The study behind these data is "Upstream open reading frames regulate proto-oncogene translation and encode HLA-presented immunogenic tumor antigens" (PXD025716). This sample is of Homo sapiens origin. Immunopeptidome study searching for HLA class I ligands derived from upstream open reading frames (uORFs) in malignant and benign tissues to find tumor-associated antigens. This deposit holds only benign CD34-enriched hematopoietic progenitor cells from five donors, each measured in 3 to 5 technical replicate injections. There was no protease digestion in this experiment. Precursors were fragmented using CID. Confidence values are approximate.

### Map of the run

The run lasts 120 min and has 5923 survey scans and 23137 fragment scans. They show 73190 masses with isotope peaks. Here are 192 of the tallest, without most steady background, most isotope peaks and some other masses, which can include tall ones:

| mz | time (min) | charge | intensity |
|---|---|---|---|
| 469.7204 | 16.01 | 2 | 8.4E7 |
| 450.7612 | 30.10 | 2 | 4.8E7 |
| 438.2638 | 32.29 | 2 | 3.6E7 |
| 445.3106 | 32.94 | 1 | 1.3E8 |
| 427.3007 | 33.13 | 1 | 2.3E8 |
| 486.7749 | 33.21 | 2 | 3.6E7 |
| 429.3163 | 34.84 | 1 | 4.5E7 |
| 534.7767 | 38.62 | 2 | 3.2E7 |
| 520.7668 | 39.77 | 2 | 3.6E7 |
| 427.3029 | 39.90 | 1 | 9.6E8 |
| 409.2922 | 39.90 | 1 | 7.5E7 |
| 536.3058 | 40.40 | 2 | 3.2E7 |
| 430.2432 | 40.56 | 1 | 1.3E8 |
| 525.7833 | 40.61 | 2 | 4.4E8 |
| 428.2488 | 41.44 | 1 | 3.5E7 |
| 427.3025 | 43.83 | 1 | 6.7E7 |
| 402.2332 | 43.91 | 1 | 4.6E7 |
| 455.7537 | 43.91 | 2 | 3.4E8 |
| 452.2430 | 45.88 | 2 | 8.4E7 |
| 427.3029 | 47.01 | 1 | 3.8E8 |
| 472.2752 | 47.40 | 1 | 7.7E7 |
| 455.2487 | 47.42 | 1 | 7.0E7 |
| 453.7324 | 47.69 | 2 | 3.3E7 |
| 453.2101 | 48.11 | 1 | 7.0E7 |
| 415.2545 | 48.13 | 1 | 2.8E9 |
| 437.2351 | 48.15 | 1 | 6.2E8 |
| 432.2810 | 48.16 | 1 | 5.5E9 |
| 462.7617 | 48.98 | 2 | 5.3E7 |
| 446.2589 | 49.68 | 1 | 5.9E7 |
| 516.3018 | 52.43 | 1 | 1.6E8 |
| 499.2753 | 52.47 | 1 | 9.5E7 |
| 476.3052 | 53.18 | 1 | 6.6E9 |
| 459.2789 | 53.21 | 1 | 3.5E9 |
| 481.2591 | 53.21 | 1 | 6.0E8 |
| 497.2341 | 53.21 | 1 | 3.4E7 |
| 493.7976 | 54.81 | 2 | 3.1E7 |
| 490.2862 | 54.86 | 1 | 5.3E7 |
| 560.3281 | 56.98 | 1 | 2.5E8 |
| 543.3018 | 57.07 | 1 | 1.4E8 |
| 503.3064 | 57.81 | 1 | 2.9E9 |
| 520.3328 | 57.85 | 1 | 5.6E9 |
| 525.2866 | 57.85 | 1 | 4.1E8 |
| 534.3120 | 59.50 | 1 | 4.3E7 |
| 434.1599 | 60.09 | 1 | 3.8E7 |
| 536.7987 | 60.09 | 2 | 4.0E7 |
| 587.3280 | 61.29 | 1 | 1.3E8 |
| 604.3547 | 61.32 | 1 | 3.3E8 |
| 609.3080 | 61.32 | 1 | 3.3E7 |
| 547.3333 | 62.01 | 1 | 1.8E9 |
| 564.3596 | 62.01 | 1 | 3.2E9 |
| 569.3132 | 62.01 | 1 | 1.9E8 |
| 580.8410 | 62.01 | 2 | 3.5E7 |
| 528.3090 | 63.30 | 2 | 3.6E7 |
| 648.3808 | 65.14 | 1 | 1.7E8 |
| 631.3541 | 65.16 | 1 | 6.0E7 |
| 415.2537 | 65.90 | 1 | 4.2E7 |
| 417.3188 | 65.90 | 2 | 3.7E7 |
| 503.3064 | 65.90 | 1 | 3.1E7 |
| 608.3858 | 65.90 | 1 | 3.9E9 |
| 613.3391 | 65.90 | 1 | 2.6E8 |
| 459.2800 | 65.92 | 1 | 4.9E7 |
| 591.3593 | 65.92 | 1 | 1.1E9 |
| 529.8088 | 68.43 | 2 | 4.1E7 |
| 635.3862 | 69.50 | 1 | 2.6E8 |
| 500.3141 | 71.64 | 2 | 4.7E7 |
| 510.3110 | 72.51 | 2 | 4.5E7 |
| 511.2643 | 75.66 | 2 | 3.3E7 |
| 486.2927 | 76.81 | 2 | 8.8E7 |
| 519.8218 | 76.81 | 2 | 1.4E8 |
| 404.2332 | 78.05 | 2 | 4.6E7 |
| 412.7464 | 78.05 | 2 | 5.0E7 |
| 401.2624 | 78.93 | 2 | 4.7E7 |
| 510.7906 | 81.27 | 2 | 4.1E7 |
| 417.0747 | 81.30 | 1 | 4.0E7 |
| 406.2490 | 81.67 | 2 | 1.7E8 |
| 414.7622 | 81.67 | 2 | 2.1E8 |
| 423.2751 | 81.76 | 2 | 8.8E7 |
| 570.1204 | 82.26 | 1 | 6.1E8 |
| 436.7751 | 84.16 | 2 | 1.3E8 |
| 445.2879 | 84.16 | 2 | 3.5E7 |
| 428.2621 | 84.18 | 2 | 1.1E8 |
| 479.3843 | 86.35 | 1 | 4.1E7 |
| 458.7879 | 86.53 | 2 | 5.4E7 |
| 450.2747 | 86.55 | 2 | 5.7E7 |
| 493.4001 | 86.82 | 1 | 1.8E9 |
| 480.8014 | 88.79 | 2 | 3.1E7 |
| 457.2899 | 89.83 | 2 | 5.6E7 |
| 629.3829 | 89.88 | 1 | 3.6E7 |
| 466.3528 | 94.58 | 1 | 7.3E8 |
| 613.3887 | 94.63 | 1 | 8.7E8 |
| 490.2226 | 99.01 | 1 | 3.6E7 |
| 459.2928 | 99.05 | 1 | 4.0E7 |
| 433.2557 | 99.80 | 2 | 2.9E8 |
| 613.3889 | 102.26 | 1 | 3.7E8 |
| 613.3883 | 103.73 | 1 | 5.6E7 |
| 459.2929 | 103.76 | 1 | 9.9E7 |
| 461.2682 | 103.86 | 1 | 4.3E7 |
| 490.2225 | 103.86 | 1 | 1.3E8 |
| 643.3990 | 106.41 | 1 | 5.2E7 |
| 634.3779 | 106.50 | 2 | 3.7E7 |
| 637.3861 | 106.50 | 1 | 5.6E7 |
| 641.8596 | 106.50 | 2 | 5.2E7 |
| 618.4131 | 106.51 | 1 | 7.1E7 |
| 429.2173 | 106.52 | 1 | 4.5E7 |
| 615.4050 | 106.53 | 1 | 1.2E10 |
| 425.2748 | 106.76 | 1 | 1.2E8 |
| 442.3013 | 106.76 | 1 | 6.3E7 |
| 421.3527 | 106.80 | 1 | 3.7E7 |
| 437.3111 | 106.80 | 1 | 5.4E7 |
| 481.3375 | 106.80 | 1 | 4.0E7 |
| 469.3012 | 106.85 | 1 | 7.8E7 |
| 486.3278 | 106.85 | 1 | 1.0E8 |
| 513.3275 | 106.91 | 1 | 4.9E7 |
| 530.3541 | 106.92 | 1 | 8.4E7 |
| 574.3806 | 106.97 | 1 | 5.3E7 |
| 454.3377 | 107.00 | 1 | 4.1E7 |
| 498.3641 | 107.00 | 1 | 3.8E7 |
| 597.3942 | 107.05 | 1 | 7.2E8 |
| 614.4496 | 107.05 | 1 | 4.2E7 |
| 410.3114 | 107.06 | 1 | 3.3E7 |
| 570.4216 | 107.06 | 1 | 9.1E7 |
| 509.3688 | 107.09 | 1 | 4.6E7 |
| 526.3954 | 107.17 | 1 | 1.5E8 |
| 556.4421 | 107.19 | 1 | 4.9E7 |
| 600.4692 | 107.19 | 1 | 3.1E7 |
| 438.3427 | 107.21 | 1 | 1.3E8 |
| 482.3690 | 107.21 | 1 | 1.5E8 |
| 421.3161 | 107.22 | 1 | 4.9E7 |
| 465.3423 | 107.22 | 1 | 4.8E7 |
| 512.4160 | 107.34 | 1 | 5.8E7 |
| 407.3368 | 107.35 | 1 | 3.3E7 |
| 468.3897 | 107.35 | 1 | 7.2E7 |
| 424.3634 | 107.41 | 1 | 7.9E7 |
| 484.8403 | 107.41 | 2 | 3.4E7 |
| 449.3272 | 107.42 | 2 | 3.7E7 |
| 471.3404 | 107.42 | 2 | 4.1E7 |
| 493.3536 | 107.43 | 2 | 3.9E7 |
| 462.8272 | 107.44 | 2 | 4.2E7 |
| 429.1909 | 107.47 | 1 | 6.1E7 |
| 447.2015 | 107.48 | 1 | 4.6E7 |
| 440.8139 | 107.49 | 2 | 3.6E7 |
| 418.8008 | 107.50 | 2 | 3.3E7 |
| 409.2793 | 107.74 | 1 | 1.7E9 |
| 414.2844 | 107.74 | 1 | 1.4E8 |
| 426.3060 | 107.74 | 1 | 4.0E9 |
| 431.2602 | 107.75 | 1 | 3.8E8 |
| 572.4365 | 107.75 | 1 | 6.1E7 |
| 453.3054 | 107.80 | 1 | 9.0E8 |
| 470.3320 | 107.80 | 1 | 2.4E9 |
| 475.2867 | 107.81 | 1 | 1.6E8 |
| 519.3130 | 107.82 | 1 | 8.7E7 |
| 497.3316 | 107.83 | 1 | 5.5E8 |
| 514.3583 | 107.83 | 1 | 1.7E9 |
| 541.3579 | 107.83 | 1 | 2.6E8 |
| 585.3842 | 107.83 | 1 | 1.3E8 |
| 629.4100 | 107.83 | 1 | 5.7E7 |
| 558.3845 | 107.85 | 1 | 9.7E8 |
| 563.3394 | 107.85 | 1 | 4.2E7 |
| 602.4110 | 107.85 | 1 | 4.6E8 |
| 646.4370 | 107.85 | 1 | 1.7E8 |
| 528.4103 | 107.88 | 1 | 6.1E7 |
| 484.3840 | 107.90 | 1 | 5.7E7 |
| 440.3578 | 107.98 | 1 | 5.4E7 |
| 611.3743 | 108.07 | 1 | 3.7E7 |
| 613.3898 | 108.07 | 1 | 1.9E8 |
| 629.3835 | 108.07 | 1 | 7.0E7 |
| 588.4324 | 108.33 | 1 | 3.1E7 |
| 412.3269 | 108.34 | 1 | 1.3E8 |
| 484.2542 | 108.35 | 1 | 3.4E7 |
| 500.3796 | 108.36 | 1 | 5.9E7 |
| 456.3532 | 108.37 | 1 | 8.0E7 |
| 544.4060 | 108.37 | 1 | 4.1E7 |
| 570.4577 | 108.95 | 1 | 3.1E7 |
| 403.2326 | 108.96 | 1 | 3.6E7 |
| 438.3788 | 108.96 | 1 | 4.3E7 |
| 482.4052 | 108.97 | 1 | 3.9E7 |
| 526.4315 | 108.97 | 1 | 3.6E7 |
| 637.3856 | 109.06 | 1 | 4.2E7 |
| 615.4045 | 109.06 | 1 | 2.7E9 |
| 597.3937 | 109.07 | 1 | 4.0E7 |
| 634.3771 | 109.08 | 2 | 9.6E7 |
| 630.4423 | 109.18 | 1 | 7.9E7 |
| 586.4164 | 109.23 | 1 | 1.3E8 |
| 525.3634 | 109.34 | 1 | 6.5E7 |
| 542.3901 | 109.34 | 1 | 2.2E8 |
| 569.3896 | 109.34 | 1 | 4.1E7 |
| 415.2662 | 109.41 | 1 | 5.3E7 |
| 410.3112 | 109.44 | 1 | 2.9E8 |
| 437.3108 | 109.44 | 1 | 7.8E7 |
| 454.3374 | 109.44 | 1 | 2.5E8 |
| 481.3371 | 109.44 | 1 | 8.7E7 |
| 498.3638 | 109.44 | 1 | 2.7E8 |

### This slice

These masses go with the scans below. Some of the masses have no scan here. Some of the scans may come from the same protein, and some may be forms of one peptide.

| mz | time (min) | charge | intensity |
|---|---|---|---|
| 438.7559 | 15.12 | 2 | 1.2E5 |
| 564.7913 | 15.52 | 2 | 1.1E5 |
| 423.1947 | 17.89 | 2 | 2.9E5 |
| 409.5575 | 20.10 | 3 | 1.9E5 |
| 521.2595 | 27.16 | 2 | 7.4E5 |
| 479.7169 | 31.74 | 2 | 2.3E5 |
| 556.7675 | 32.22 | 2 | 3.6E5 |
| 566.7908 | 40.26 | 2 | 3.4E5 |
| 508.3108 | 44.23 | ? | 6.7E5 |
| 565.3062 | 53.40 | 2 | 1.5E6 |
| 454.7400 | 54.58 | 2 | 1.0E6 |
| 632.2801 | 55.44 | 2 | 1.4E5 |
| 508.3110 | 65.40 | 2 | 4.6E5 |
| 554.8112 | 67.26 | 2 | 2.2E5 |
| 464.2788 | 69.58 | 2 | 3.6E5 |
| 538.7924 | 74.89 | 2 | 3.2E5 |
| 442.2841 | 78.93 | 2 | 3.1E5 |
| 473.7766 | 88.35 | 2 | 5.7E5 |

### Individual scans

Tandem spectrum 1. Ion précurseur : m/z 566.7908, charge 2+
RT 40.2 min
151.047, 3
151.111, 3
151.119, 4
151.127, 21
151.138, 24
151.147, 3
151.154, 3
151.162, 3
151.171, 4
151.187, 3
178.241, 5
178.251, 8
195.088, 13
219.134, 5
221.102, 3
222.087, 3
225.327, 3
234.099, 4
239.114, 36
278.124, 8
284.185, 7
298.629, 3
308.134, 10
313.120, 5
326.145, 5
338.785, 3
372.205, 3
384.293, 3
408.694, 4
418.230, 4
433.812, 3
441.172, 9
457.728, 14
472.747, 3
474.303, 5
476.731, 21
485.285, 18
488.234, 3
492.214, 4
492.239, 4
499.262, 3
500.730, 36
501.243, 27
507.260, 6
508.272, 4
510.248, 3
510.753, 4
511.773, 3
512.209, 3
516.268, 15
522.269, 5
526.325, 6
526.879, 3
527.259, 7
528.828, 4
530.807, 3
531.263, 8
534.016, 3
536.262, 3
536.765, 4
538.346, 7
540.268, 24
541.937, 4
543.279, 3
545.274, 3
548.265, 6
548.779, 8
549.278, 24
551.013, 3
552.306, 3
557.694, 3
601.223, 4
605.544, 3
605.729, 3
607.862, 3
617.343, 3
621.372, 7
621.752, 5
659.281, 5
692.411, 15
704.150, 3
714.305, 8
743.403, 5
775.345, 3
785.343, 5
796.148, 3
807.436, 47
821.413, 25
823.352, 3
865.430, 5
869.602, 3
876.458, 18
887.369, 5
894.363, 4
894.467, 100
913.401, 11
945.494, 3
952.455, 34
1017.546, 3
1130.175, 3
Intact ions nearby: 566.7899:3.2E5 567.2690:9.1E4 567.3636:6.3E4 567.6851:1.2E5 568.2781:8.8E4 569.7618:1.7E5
Marked peaks: 219.134 (y2 +SL) | 474.303 (y4 +RV) | 621.372 (y5 +F) | 692.411 (y6 +A) | 807.436 (y7 +D) | 894.467 (y8 +S) | 516.268 (y9++ +H) | 239.114 (b2 +TH) | 326.145 (b3 +S) | 441.172 (b4 +D) | 512.209 (b5 +A) | 659.281 (b6 +F) | 457.728 (b8++ +RV) | 501.243 (b9++ +S) | 876.458 (y8-H2O) | 507.260 (y9-H2O++) | 221.102 (b2-H2O) | 308.134 (b3-H2O) | 492.239 (b9-H2O++)
Candidates, best first:
1. THSDAFRVSL (high, 99%)

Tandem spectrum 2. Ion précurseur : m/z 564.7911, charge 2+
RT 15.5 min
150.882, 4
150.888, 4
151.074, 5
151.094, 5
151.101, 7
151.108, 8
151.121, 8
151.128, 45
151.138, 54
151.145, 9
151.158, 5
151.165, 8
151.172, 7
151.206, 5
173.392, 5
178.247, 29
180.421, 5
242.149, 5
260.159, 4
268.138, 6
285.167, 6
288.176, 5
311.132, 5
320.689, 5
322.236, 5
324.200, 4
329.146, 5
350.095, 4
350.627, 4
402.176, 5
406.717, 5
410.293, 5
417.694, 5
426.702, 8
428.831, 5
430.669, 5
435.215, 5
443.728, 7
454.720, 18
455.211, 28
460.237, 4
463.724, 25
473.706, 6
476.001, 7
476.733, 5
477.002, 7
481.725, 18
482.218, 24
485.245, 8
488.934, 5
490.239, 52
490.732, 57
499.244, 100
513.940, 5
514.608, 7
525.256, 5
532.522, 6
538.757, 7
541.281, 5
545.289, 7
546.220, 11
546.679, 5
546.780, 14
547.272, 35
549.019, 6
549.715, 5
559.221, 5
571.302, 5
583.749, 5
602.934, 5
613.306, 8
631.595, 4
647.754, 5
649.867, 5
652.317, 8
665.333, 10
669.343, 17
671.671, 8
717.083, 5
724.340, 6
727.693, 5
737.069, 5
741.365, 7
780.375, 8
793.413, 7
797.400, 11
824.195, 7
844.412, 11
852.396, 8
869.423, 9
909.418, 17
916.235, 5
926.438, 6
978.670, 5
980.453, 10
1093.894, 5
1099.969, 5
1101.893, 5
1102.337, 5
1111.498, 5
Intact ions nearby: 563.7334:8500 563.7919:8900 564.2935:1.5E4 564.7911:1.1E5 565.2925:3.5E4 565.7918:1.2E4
Marked peaks: 460.237 (y4) | 844.412 (y7 +QQQ) | 285.167 (b2 +QR) | 541.281 (b4 +QQ) | 669.343 (b5 +Q) | 797.400 (b6 +Q) | 926.438 (b7 +E) | 463.724 (b7++) | 499.244 (b8++ +A) | 268.138 (b2-NH3) | 652.317 (b5-NH3) | 780.375 (b6-NH3) | 909.418 (b7-NH3) | 454.720 (b7-H2O++) | 455.211 (b7-NH3++) | 980.453 (b8-NH3) | 490.239 (b8-H2O++) | 490.732 (b8-NH3++) | 311.132 (int. QEA-H2O) | 329.146 (int. QEA)
Candidates, best first:
1. QRQQQQEAL (high, 98%)

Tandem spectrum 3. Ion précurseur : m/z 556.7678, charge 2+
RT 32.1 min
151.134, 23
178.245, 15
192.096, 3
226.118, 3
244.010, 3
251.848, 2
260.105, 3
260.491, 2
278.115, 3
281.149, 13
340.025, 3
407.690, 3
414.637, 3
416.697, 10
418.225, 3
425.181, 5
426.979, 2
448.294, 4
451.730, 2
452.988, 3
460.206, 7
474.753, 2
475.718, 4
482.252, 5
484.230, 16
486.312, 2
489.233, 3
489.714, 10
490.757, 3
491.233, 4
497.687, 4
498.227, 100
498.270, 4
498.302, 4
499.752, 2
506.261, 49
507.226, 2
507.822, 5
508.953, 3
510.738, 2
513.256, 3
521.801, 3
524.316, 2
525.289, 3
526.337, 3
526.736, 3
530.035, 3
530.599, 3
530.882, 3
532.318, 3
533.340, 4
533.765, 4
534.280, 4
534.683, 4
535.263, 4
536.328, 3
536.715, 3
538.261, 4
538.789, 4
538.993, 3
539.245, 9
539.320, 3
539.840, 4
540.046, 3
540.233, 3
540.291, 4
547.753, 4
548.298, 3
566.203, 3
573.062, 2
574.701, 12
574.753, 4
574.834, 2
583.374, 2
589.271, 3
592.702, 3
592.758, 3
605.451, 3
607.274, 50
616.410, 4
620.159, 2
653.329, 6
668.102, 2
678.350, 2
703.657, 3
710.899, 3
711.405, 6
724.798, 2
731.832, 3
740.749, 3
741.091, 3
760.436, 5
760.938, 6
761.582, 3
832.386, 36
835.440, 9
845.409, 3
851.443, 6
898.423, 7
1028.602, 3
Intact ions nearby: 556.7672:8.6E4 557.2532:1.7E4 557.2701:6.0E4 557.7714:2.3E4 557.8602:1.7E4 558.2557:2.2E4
Marked peaks: 281.149 (y2 +YV) | 506.261 (y4 +PQ) | 653.329 (y5 +F) | 460.206 (b4) | 607.274 (b5 +F) | 832.386 (b7 +PQ) | 416.697 (b7++) | 498.227 (b8++ +Y) | 489.233 (y4-NH3) | 407.690 (b7-H2O++) | 489.714 (b8-NH3++) | 226.118 (int. PQ)
Candidates, best first:
1. HHANFPQYV (high, 99%)

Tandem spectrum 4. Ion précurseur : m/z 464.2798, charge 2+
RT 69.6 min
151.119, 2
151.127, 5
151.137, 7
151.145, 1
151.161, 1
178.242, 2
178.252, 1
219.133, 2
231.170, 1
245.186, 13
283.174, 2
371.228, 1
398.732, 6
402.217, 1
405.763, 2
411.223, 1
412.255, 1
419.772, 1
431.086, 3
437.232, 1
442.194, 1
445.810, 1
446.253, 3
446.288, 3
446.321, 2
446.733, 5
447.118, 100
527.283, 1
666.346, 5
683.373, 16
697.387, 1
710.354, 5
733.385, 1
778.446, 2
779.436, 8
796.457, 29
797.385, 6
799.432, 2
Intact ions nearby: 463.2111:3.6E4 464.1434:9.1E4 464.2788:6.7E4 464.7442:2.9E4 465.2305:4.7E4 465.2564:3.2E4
Marked peaks: 245.186 (y2 +LL) | 412.255 (b4) | 527.283 (b5 +D) | 683.373 (b7 +GV) | 796.457 (b8 +L) | 666.346 (b7-NH3) | 778.446 (b8-H2O) | 779.436 (b8-NH3)
Candidates, best first:
1. ILANDGVLL (high, 99%)

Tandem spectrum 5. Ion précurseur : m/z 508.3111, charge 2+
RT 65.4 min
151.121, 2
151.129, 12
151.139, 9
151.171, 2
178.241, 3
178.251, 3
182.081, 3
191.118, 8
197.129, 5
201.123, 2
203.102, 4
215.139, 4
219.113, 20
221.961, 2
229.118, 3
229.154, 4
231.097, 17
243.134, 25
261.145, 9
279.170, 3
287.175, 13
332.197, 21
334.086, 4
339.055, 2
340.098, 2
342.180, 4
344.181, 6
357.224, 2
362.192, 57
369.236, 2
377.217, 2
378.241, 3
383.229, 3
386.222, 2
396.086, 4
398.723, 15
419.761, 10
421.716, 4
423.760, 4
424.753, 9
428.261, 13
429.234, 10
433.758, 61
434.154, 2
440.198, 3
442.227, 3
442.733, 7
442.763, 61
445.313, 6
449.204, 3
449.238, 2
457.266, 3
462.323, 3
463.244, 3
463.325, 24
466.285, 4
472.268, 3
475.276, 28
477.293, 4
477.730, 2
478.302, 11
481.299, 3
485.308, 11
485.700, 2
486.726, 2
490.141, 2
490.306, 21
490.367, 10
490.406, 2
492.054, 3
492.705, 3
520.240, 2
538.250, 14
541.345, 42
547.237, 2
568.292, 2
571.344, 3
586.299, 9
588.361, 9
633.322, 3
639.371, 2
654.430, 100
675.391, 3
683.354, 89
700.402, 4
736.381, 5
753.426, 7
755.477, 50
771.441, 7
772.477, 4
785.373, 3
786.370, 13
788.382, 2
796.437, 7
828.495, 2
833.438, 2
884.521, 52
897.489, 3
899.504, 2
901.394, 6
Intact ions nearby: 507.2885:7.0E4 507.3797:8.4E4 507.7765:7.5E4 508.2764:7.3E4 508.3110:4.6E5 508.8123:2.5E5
Marked peaks: 261.145 (y2 +EL) | 362.192 (y3 +T) | 475.276 (y4 +L) | 588.361 (y5 +L) | 772.477 (y7 +LA) | 357.224 (b3 +SRL) | 428.261 (b4 +A) | 541.345 (b5 +L) | 654.430 (b6 +L) | 755.477 (b7 +T) | 378.241 (b7++) | 884.521 (b8 +E) | 442.763 (b8++) | 243.134 (y2-H2O) | 344.181 (y3-H2O) | 457.266 (y4-H2O) | 369.236 (b7-H2O++) | 433.758 (b8-H2O++) | 197.129 (int. LT-H2O) | 203.102 (int. TE-CO) | 215.139 (int. LT) | 231.097 (int. TE)
Candidates, best first:
1. SRLALLTEL (fairly high, 95%)

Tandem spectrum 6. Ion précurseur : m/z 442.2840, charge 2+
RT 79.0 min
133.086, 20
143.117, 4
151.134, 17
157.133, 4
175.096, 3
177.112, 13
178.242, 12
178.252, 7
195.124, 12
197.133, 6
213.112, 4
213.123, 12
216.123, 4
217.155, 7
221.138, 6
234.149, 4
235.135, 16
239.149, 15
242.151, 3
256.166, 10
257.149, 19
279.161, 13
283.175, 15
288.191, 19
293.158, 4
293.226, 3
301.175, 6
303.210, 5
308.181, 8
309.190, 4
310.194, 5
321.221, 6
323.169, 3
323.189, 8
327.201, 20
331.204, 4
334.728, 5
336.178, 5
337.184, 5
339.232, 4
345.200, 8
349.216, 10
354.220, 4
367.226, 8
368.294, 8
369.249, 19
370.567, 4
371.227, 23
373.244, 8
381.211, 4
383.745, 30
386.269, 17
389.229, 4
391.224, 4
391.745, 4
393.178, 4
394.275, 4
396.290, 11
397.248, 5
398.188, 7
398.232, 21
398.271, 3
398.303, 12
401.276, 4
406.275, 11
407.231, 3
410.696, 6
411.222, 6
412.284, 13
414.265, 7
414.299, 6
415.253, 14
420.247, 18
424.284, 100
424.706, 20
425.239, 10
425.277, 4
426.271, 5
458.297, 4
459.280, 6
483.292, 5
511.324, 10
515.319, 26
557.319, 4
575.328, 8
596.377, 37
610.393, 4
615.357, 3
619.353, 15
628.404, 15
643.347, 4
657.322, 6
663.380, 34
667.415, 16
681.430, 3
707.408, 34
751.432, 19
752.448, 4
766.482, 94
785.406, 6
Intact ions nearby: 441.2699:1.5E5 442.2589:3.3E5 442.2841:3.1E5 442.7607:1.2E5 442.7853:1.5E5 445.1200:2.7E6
Marked peaks: 217.155 (y2 +VV) | 288.191 (y3 +A) | 401.276 (y4 +I) | 458.297 (y5 +G) | 515.319 (y6 +G) | 628.404 (y7 +L) | 256.166 (b3 +ALA) | 369.249 (b4 +L) | 426.271 (b5 +G) | 483.292 (b6 +G) | 596.377 (b7 +I) | 667.415 (b8 +A) | 766.482 (b9 +V) | 157.133 (a2) | 242.151 (int. ALG)
Candidates, best first:
1. ALALGGIAVV (high, 99%)

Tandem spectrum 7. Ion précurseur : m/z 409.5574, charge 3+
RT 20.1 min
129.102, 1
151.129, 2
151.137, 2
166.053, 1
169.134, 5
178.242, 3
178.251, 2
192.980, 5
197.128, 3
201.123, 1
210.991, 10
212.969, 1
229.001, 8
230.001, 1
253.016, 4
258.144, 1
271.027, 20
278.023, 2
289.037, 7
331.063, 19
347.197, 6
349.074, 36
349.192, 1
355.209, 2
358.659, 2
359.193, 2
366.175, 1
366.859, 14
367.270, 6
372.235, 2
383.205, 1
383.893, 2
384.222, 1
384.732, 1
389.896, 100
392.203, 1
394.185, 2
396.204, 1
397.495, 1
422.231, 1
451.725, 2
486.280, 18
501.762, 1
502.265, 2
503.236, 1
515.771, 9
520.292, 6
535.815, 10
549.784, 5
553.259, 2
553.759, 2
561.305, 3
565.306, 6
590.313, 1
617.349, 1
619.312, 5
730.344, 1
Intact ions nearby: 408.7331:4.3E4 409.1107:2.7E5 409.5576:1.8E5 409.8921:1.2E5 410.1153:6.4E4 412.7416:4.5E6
Marked peaks: nothing assigned
Candidates, best first: no reliable match

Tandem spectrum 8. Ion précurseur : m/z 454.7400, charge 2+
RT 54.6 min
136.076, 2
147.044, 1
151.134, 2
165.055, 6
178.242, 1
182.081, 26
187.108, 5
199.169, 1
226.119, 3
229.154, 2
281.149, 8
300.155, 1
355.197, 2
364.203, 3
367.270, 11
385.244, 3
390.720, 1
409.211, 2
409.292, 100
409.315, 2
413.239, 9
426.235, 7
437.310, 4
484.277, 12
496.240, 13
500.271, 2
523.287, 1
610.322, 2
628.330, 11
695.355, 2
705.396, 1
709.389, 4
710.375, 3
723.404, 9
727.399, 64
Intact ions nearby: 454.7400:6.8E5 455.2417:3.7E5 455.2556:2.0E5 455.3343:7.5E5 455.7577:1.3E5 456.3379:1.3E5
Marked peaks: 182.081 (y1 +Y) | 281.149 (y2 +V) | 409.211 (y3 +Q) | 496.240 (y4 +S) | 300.155 (b3 +IAD) | 413.239 (b4 +I) | 500.271 (b5 +S) | 628.330 (b6 +Q) | 727.399 (b7 +V) | 610.322 (b6-H2O) | 709.389 (b7-H2O) | 710.375 (b7-NH3) | 385.244 (a4) | 136.076 (immonium Y)
Candidates, best first:
1. IADISQVY (fairly high, 90%)
2. GEIIQSVY (very low, 10%)
More than one peptide fits the precursor and some of the fragments.
Another precursor seems to contribute: SLPQPSIPA, 2+, precursor 455.26. Ions: 187.108 (y2) | 426.235 (b4) | 484.277 (y5) | 523.287 (b5) | 723.404 (b7)

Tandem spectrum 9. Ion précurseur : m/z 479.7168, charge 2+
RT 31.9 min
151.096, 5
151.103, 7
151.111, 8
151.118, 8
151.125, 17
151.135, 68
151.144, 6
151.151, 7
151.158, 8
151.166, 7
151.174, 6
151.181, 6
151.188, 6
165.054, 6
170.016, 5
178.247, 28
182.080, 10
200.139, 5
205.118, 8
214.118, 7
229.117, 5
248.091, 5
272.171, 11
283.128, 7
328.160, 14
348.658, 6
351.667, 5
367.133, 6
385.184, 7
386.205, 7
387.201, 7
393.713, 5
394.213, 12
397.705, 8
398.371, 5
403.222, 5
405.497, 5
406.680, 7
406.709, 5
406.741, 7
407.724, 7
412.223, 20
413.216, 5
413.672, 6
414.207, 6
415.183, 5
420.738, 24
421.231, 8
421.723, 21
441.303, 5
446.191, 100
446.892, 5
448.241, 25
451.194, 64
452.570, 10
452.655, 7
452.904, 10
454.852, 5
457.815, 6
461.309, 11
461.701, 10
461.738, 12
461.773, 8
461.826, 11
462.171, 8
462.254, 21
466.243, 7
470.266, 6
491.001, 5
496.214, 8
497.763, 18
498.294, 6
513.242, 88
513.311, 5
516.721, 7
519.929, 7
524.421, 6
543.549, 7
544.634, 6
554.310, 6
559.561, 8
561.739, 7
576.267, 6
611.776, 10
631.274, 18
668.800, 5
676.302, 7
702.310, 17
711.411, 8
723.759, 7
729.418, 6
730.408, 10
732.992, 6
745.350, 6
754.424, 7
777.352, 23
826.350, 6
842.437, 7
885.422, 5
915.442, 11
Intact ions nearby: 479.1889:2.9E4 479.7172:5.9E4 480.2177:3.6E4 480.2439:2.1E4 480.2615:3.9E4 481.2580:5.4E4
Marked peaks: 182.080 (y1 +Y) | 283.128 (y2 +T) | 446.191 (y3 +Y) | 631.274 (y5 +GQ) | 702.310 (y6 +A) | 328.160 (b4) | 385.184 (b5 +G) | 513.242 (b6 +Q) | 676.302 (b7 +Y) | 777.352 (b8 +T) | 496.214 (b6-NH3)
Candidates, best first:
1. GAQAGQYTY (high, 99%)

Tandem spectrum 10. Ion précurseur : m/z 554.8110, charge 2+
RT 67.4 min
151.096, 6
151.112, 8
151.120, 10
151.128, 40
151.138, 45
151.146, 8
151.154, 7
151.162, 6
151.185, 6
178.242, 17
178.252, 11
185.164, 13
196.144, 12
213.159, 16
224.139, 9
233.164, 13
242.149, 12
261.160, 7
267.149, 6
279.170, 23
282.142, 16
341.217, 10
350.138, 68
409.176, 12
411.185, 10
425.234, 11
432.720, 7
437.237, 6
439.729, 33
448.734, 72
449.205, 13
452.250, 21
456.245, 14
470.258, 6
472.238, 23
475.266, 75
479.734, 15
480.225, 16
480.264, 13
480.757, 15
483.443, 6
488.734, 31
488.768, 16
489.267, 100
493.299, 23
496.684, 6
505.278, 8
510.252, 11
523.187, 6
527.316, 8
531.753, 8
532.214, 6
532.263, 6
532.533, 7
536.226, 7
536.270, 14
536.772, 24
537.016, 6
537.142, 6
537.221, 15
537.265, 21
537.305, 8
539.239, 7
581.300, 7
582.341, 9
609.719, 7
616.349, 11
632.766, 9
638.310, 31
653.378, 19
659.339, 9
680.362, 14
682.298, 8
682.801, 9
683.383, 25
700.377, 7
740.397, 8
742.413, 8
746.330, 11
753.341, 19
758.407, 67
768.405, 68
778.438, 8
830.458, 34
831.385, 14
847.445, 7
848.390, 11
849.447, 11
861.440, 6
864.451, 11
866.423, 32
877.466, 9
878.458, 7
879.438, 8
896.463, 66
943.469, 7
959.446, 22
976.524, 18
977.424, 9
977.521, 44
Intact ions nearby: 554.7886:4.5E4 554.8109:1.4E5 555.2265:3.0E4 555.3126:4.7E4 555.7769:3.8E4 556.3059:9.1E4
Marked peaks: 279.170 (y2 +FL) | 582.341 (y4 +RF) | 653.378 (y5 +A) | 768.405 (y6 +D) | 896.463 (y7 +Q) | 448.734 (y7++) | 505.278 (y8++ +L) | 213.159 (b2 +VL) | 341.217 (b3 +Q) | 456.245 (b4 +D) | 683.383 (b6 +AR) | 830.458 (b7 +F) | 977.521 (b8 +F) | 489.267 (b8++) | 261.160 (y2-H2O) | 878.458 (y7-H2O) | 879.438 (y7-NH3) | 439.729 (y7-H2O++) | 510.252 (b5-NH3) | 480.264 (b8-H2O++) | 480.757 (b8-NH3++) | 185.164 (a2)
Candidates, best first:
1. VLQDARFFL (high, 99%)

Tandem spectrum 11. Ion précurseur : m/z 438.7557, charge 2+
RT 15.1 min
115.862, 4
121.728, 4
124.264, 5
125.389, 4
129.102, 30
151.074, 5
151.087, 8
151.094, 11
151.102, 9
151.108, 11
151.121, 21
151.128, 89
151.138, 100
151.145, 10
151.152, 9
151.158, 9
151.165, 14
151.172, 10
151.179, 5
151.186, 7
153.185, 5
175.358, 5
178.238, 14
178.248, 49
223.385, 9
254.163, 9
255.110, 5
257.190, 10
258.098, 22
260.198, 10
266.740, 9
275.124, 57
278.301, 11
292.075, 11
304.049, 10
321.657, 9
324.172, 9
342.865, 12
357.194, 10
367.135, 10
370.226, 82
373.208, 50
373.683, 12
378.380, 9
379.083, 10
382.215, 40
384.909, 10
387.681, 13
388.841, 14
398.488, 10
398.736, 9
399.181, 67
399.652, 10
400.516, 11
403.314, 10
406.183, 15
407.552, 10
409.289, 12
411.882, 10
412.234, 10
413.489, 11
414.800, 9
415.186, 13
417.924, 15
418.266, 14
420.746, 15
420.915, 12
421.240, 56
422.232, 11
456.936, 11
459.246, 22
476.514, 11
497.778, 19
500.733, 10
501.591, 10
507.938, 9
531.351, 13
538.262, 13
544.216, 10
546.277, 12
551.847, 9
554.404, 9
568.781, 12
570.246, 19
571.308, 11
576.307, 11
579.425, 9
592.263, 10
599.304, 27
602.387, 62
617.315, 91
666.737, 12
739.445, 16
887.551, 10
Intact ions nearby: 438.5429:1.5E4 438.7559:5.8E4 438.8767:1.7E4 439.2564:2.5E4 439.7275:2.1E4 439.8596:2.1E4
Marked peaks: 260.198 (y2 +KL) | 418.266 (y4 +SA) | 531.351 (y5 +I) | 602.387 (y6 +A) | 739.445 (y7 +H) | 370.226 (y7++) | 275.124 (b2 +HH) | 459.246 (b4 +AI) | 546.277 (b5 +S) | 617.315 (b6 +A) | 373.208 (b7++ +K) | 599.304 (b6-H2O)
Candidates, best first:
1. HHAISAKL (high, 99%)

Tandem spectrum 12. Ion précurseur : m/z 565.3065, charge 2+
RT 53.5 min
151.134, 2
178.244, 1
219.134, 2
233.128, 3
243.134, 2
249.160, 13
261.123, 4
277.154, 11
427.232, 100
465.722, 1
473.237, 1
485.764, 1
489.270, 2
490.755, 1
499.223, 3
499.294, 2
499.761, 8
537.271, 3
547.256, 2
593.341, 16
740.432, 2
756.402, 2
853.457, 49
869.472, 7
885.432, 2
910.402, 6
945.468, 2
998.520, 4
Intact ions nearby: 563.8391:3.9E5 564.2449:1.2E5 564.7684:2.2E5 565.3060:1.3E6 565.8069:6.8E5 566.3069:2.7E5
Marked peaks: 740.432 (b6) | 869.472 (b7 +E) | 998.520 (b8 +E) | 499.761 (b8++) | 243.134 (y2-H2O) | 885.432 (y7-H2O) | 490.755 (b8-H2O++)
Candidates, best first:
1. ILREDLEEL (fairly high, 90%)
Another precursor seems to contribute: YLPYPIHQV, 2+, precursor 565.30. Ions: 277.154 (b2) | 537.271 (b4) | 593.341 (y5) | 756.402 (y6) | 853.457 (y7)

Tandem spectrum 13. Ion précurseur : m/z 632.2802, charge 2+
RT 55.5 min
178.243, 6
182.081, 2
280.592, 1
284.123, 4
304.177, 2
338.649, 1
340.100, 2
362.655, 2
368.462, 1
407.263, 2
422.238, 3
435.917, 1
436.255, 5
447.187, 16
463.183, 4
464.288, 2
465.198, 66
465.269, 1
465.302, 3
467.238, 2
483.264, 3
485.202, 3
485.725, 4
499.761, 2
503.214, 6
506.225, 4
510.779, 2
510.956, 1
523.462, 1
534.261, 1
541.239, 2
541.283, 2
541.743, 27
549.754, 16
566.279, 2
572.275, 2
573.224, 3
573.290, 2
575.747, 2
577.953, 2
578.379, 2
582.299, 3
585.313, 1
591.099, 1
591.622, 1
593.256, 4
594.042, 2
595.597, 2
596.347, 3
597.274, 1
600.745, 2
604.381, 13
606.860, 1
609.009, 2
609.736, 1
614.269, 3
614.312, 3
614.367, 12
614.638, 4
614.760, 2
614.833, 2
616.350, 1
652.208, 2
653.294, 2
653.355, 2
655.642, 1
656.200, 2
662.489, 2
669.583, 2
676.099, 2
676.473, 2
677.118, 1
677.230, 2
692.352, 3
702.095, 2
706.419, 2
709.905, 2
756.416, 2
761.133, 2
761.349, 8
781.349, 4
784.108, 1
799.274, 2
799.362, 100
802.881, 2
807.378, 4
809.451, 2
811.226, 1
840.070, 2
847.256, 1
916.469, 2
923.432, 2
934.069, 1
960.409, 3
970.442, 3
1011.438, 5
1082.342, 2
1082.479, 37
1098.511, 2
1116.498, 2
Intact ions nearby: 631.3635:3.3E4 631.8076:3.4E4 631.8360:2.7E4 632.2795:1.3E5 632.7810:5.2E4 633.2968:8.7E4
Marked peaks: 182.081 (y1 +Y) | 465.198 (y4 +PDA) | 593.256 (y5 +Q) | 761.349 (y7 +PA) | 503.214 (b4) | 799.362 (b7 +PAQ) | 1011.438 (b9 +PD) | 1082.479 (b10 +A) | 447.187 (y4-H2O) | 1116.498 (y10-H2O) | 485.202 (b4-H2O) | 653.294 (b6-H2O) | 781.349 (b7-H2O) | 284.123 (int. PDA)
Candidates, best first:
1. EPFEPAQPDAY (high, 99%)

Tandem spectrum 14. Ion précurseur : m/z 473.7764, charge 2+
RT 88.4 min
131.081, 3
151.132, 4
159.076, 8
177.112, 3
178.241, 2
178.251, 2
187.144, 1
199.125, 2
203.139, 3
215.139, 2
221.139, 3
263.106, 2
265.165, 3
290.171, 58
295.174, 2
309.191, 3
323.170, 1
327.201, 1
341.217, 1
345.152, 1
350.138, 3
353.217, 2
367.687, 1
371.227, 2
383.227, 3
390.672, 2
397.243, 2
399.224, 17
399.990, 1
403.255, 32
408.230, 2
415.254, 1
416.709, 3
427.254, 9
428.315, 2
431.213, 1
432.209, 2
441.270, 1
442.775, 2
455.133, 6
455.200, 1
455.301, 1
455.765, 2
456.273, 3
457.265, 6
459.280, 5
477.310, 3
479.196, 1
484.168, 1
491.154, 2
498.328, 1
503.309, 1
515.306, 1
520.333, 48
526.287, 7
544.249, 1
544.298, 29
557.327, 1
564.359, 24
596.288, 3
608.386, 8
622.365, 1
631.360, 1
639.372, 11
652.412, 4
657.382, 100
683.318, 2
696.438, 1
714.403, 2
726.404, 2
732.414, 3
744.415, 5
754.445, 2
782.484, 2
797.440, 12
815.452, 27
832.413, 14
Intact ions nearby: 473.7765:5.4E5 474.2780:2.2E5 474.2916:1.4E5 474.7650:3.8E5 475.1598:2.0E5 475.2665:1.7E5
Marked peaks: 203.139 (y2 +AL) | 290.171 (y3 +S) | 403.255 (y4 +I) | 631.360 (y6 +DI) | 732.414 (y7 +T) | 215.139 (b2 +TI) | 431.213 (b4 +TD) | 544.298 (b5 +I) | 657.382 (b6 +I) | 744.415 (b7 +S) | 815.452 (b8 +A) | 498.328 (y5-H2O) | 714.403 (y7-H2O) | 526.287 (b5-H2O) | 639.372 (b6-H2O) | 726.404 (b7-H2O) | 797.440 (b8-H2O) | 187.144 (a2) | 131.081 (int. SA-CO) | 159.076 (int. SA)
Candidates, best first:
1. TITDIISAL (high, 99%)

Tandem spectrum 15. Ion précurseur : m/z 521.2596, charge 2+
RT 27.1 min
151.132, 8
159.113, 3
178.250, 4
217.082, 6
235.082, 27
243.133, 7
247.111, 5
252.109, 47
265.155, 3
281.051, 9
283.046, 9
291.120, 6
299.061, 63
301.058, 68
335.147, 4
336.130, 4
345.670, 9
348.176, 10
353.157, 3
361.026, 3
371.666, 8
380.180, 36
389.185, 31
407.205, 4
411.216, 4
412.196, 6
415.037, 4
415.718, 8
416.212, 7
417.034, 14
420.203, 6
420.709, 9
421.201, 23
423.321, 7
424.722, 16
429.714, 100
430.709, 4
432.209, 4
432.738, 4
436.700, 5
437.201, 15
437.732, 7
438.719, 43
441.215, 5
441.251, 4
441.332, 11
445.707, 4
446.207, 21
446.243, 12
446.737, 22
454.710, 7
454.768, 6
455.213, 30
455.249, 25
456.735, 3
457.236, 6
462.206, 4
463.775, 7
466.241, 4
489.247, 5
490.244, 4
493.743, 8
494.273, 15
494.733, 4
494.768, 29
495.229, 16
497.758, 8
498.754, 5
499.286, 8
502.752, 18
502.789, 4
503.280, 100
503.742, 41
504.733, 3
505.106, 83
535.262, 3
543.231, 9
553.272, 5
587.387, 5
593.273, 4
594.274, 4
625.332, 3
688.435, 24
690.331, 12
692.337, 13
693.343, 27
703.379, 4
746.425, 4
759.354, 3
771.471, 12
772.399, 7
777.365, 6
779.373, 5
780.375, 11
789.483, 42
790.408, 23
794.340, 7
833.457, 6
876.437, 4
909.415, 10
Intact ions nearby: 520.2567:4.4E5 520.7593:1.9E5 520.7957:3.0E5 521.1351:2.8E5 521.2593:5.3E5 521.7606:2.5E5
Marked peaks: 265.155 (y2 +VF) | 489.247 (y4 +HS) | 703.379 (y6 +TL) | 790.408 (y7 +S) | 252.109 (b2 +NH) | 553.272 (b5 +STL) | 690.331 (b6 +H) | 345.670 (b6++) | 777.365 (b7 +S) | 389.185 (b7++) | 876.437 (b8 +V) | 438.719 (b8++) | 772.399 (y7-H2O) | 235.082 (b2-NH3) | 535.262 (b5-H2O) | 759.354 (b7-H2O) | 380.180 (b7-H2O++) | 429.714 (b8-H2O++)
Candidates, best first:
1. NHSTLHSVF (high, 99%)

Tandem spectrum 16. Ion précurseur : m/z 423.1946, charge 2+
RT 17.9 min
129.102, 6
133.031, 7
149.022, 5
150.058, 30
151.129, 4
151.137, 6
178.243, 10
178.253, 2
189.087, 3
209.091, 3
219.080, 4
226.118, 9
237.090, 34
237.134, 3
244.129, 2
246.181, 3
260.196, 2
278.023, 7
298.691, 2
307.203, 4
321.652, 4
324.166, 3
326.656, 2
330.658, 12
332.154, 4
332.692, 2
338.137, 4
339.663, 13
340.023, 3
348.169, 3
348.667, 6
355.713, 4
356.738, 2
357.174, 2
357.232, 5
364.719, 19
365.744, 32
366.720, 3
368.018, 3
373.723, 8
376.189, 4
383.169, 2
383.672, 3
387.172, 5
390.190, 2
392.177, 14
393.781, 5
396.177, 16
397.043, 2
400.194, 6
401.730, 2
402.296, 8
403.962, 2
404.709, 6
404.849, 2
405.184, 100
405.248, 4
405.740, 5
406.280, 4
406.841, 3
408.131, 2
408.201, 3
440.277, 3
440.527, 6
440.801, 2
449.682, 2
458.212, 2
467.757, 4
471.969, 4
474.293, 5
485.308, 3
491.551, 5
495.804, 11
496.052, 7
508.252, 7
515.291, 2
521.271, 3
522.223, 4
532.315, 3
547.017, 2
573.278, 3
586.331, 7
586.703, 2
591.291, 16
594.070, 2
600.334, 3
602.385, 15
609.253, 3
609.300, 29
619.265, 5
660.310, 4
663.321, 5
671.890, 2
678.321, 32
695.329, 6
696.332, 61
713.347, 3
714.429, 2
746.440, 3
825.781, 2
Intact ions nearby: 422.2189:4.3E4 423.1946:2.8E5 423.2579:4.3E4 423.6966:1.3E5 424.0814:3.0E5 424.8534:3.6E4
Marked peaks: 150.058 (y1 +M) | 237.090 (y2 +S) | 338.137 (y3 +T) | 522.223 (y5 +PS) | 609.253 (y6 +S) | 237.134 (b2 +VH) | 324.166 (b3 +S) | 508.252 (b5 +PS) | 609.300 (b6 +T) | 696.332 (b7 +S) | 348.667 (b7++) | 219.080 (y2-H2O) | 591.291 (b6-H2O) | 678.321 (b7-H2O) | 339.663 (b7-H2O++)
Candidates, best first:
1. VHSPSTSM (high, 99%)

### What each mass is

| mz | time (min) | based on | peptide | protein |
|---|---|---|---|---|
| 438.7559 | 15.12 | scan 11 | HHAISAKL | CANX |
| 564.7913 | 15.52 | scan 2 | QRQQQQEAL | GIGYF2 |
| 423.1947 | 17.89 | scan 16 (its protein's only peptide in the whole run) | VHSPSTSM | CDK2AP1 (rests on one peptide) |
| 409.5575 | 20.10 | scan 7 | unlabelled | - |
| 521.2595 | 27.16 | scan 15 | NHSTLHSVF | GIGYF2 |
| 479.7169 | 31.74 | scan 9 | GAQAGQYTY | DDX17 |
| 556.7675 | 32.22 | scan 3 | HHANFPQYV | DDX17 |
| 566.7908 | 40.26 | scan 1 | THSDAFRVSL | ALPK1 |
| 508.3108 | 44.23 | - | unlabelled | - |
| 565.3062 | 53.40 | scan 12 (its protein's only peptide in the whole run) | ILREDLEEL | CYB5R1 (rests on one peptide) |
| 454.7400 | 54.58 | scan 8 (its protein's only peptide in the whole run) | IADISQVY | PSMA6 (rests on one peptide) |
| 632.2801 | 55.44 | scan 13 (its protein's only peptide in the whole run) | EPFEPAQPDAY | AVP (rests on one peptide) |
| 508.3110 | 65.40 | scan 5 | SRLALLTEL | VPS8 |
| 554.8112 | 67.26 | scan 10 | VLQDARFFL | YTHDC1 |
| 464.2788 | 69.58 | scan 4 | ILANDGVLL | PSMA4 |
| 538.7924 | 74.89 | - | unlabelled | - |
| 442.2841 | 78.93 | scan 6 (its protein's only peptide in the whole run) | ALALGGIAVV | ARID5B (rests on one peptide) |
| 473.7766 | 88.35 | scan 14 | TITDIISAL | STAT5A (or a close relative) |

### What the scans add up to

- Scans 2 and 15: 2 peptides of GRB10-interacting GYF protein 2 (GIGYF2, Q6Y7W6). These scans cover residues 898-906 and 1235-1243 of its 1299 residues.
- Scans 3 and 9: 2 peptides of Probable ATP-dependent RNA helicase DDX17 (DDX17, Q92841). These scans cover residues 174-182 and 627-635 of its 729 residues.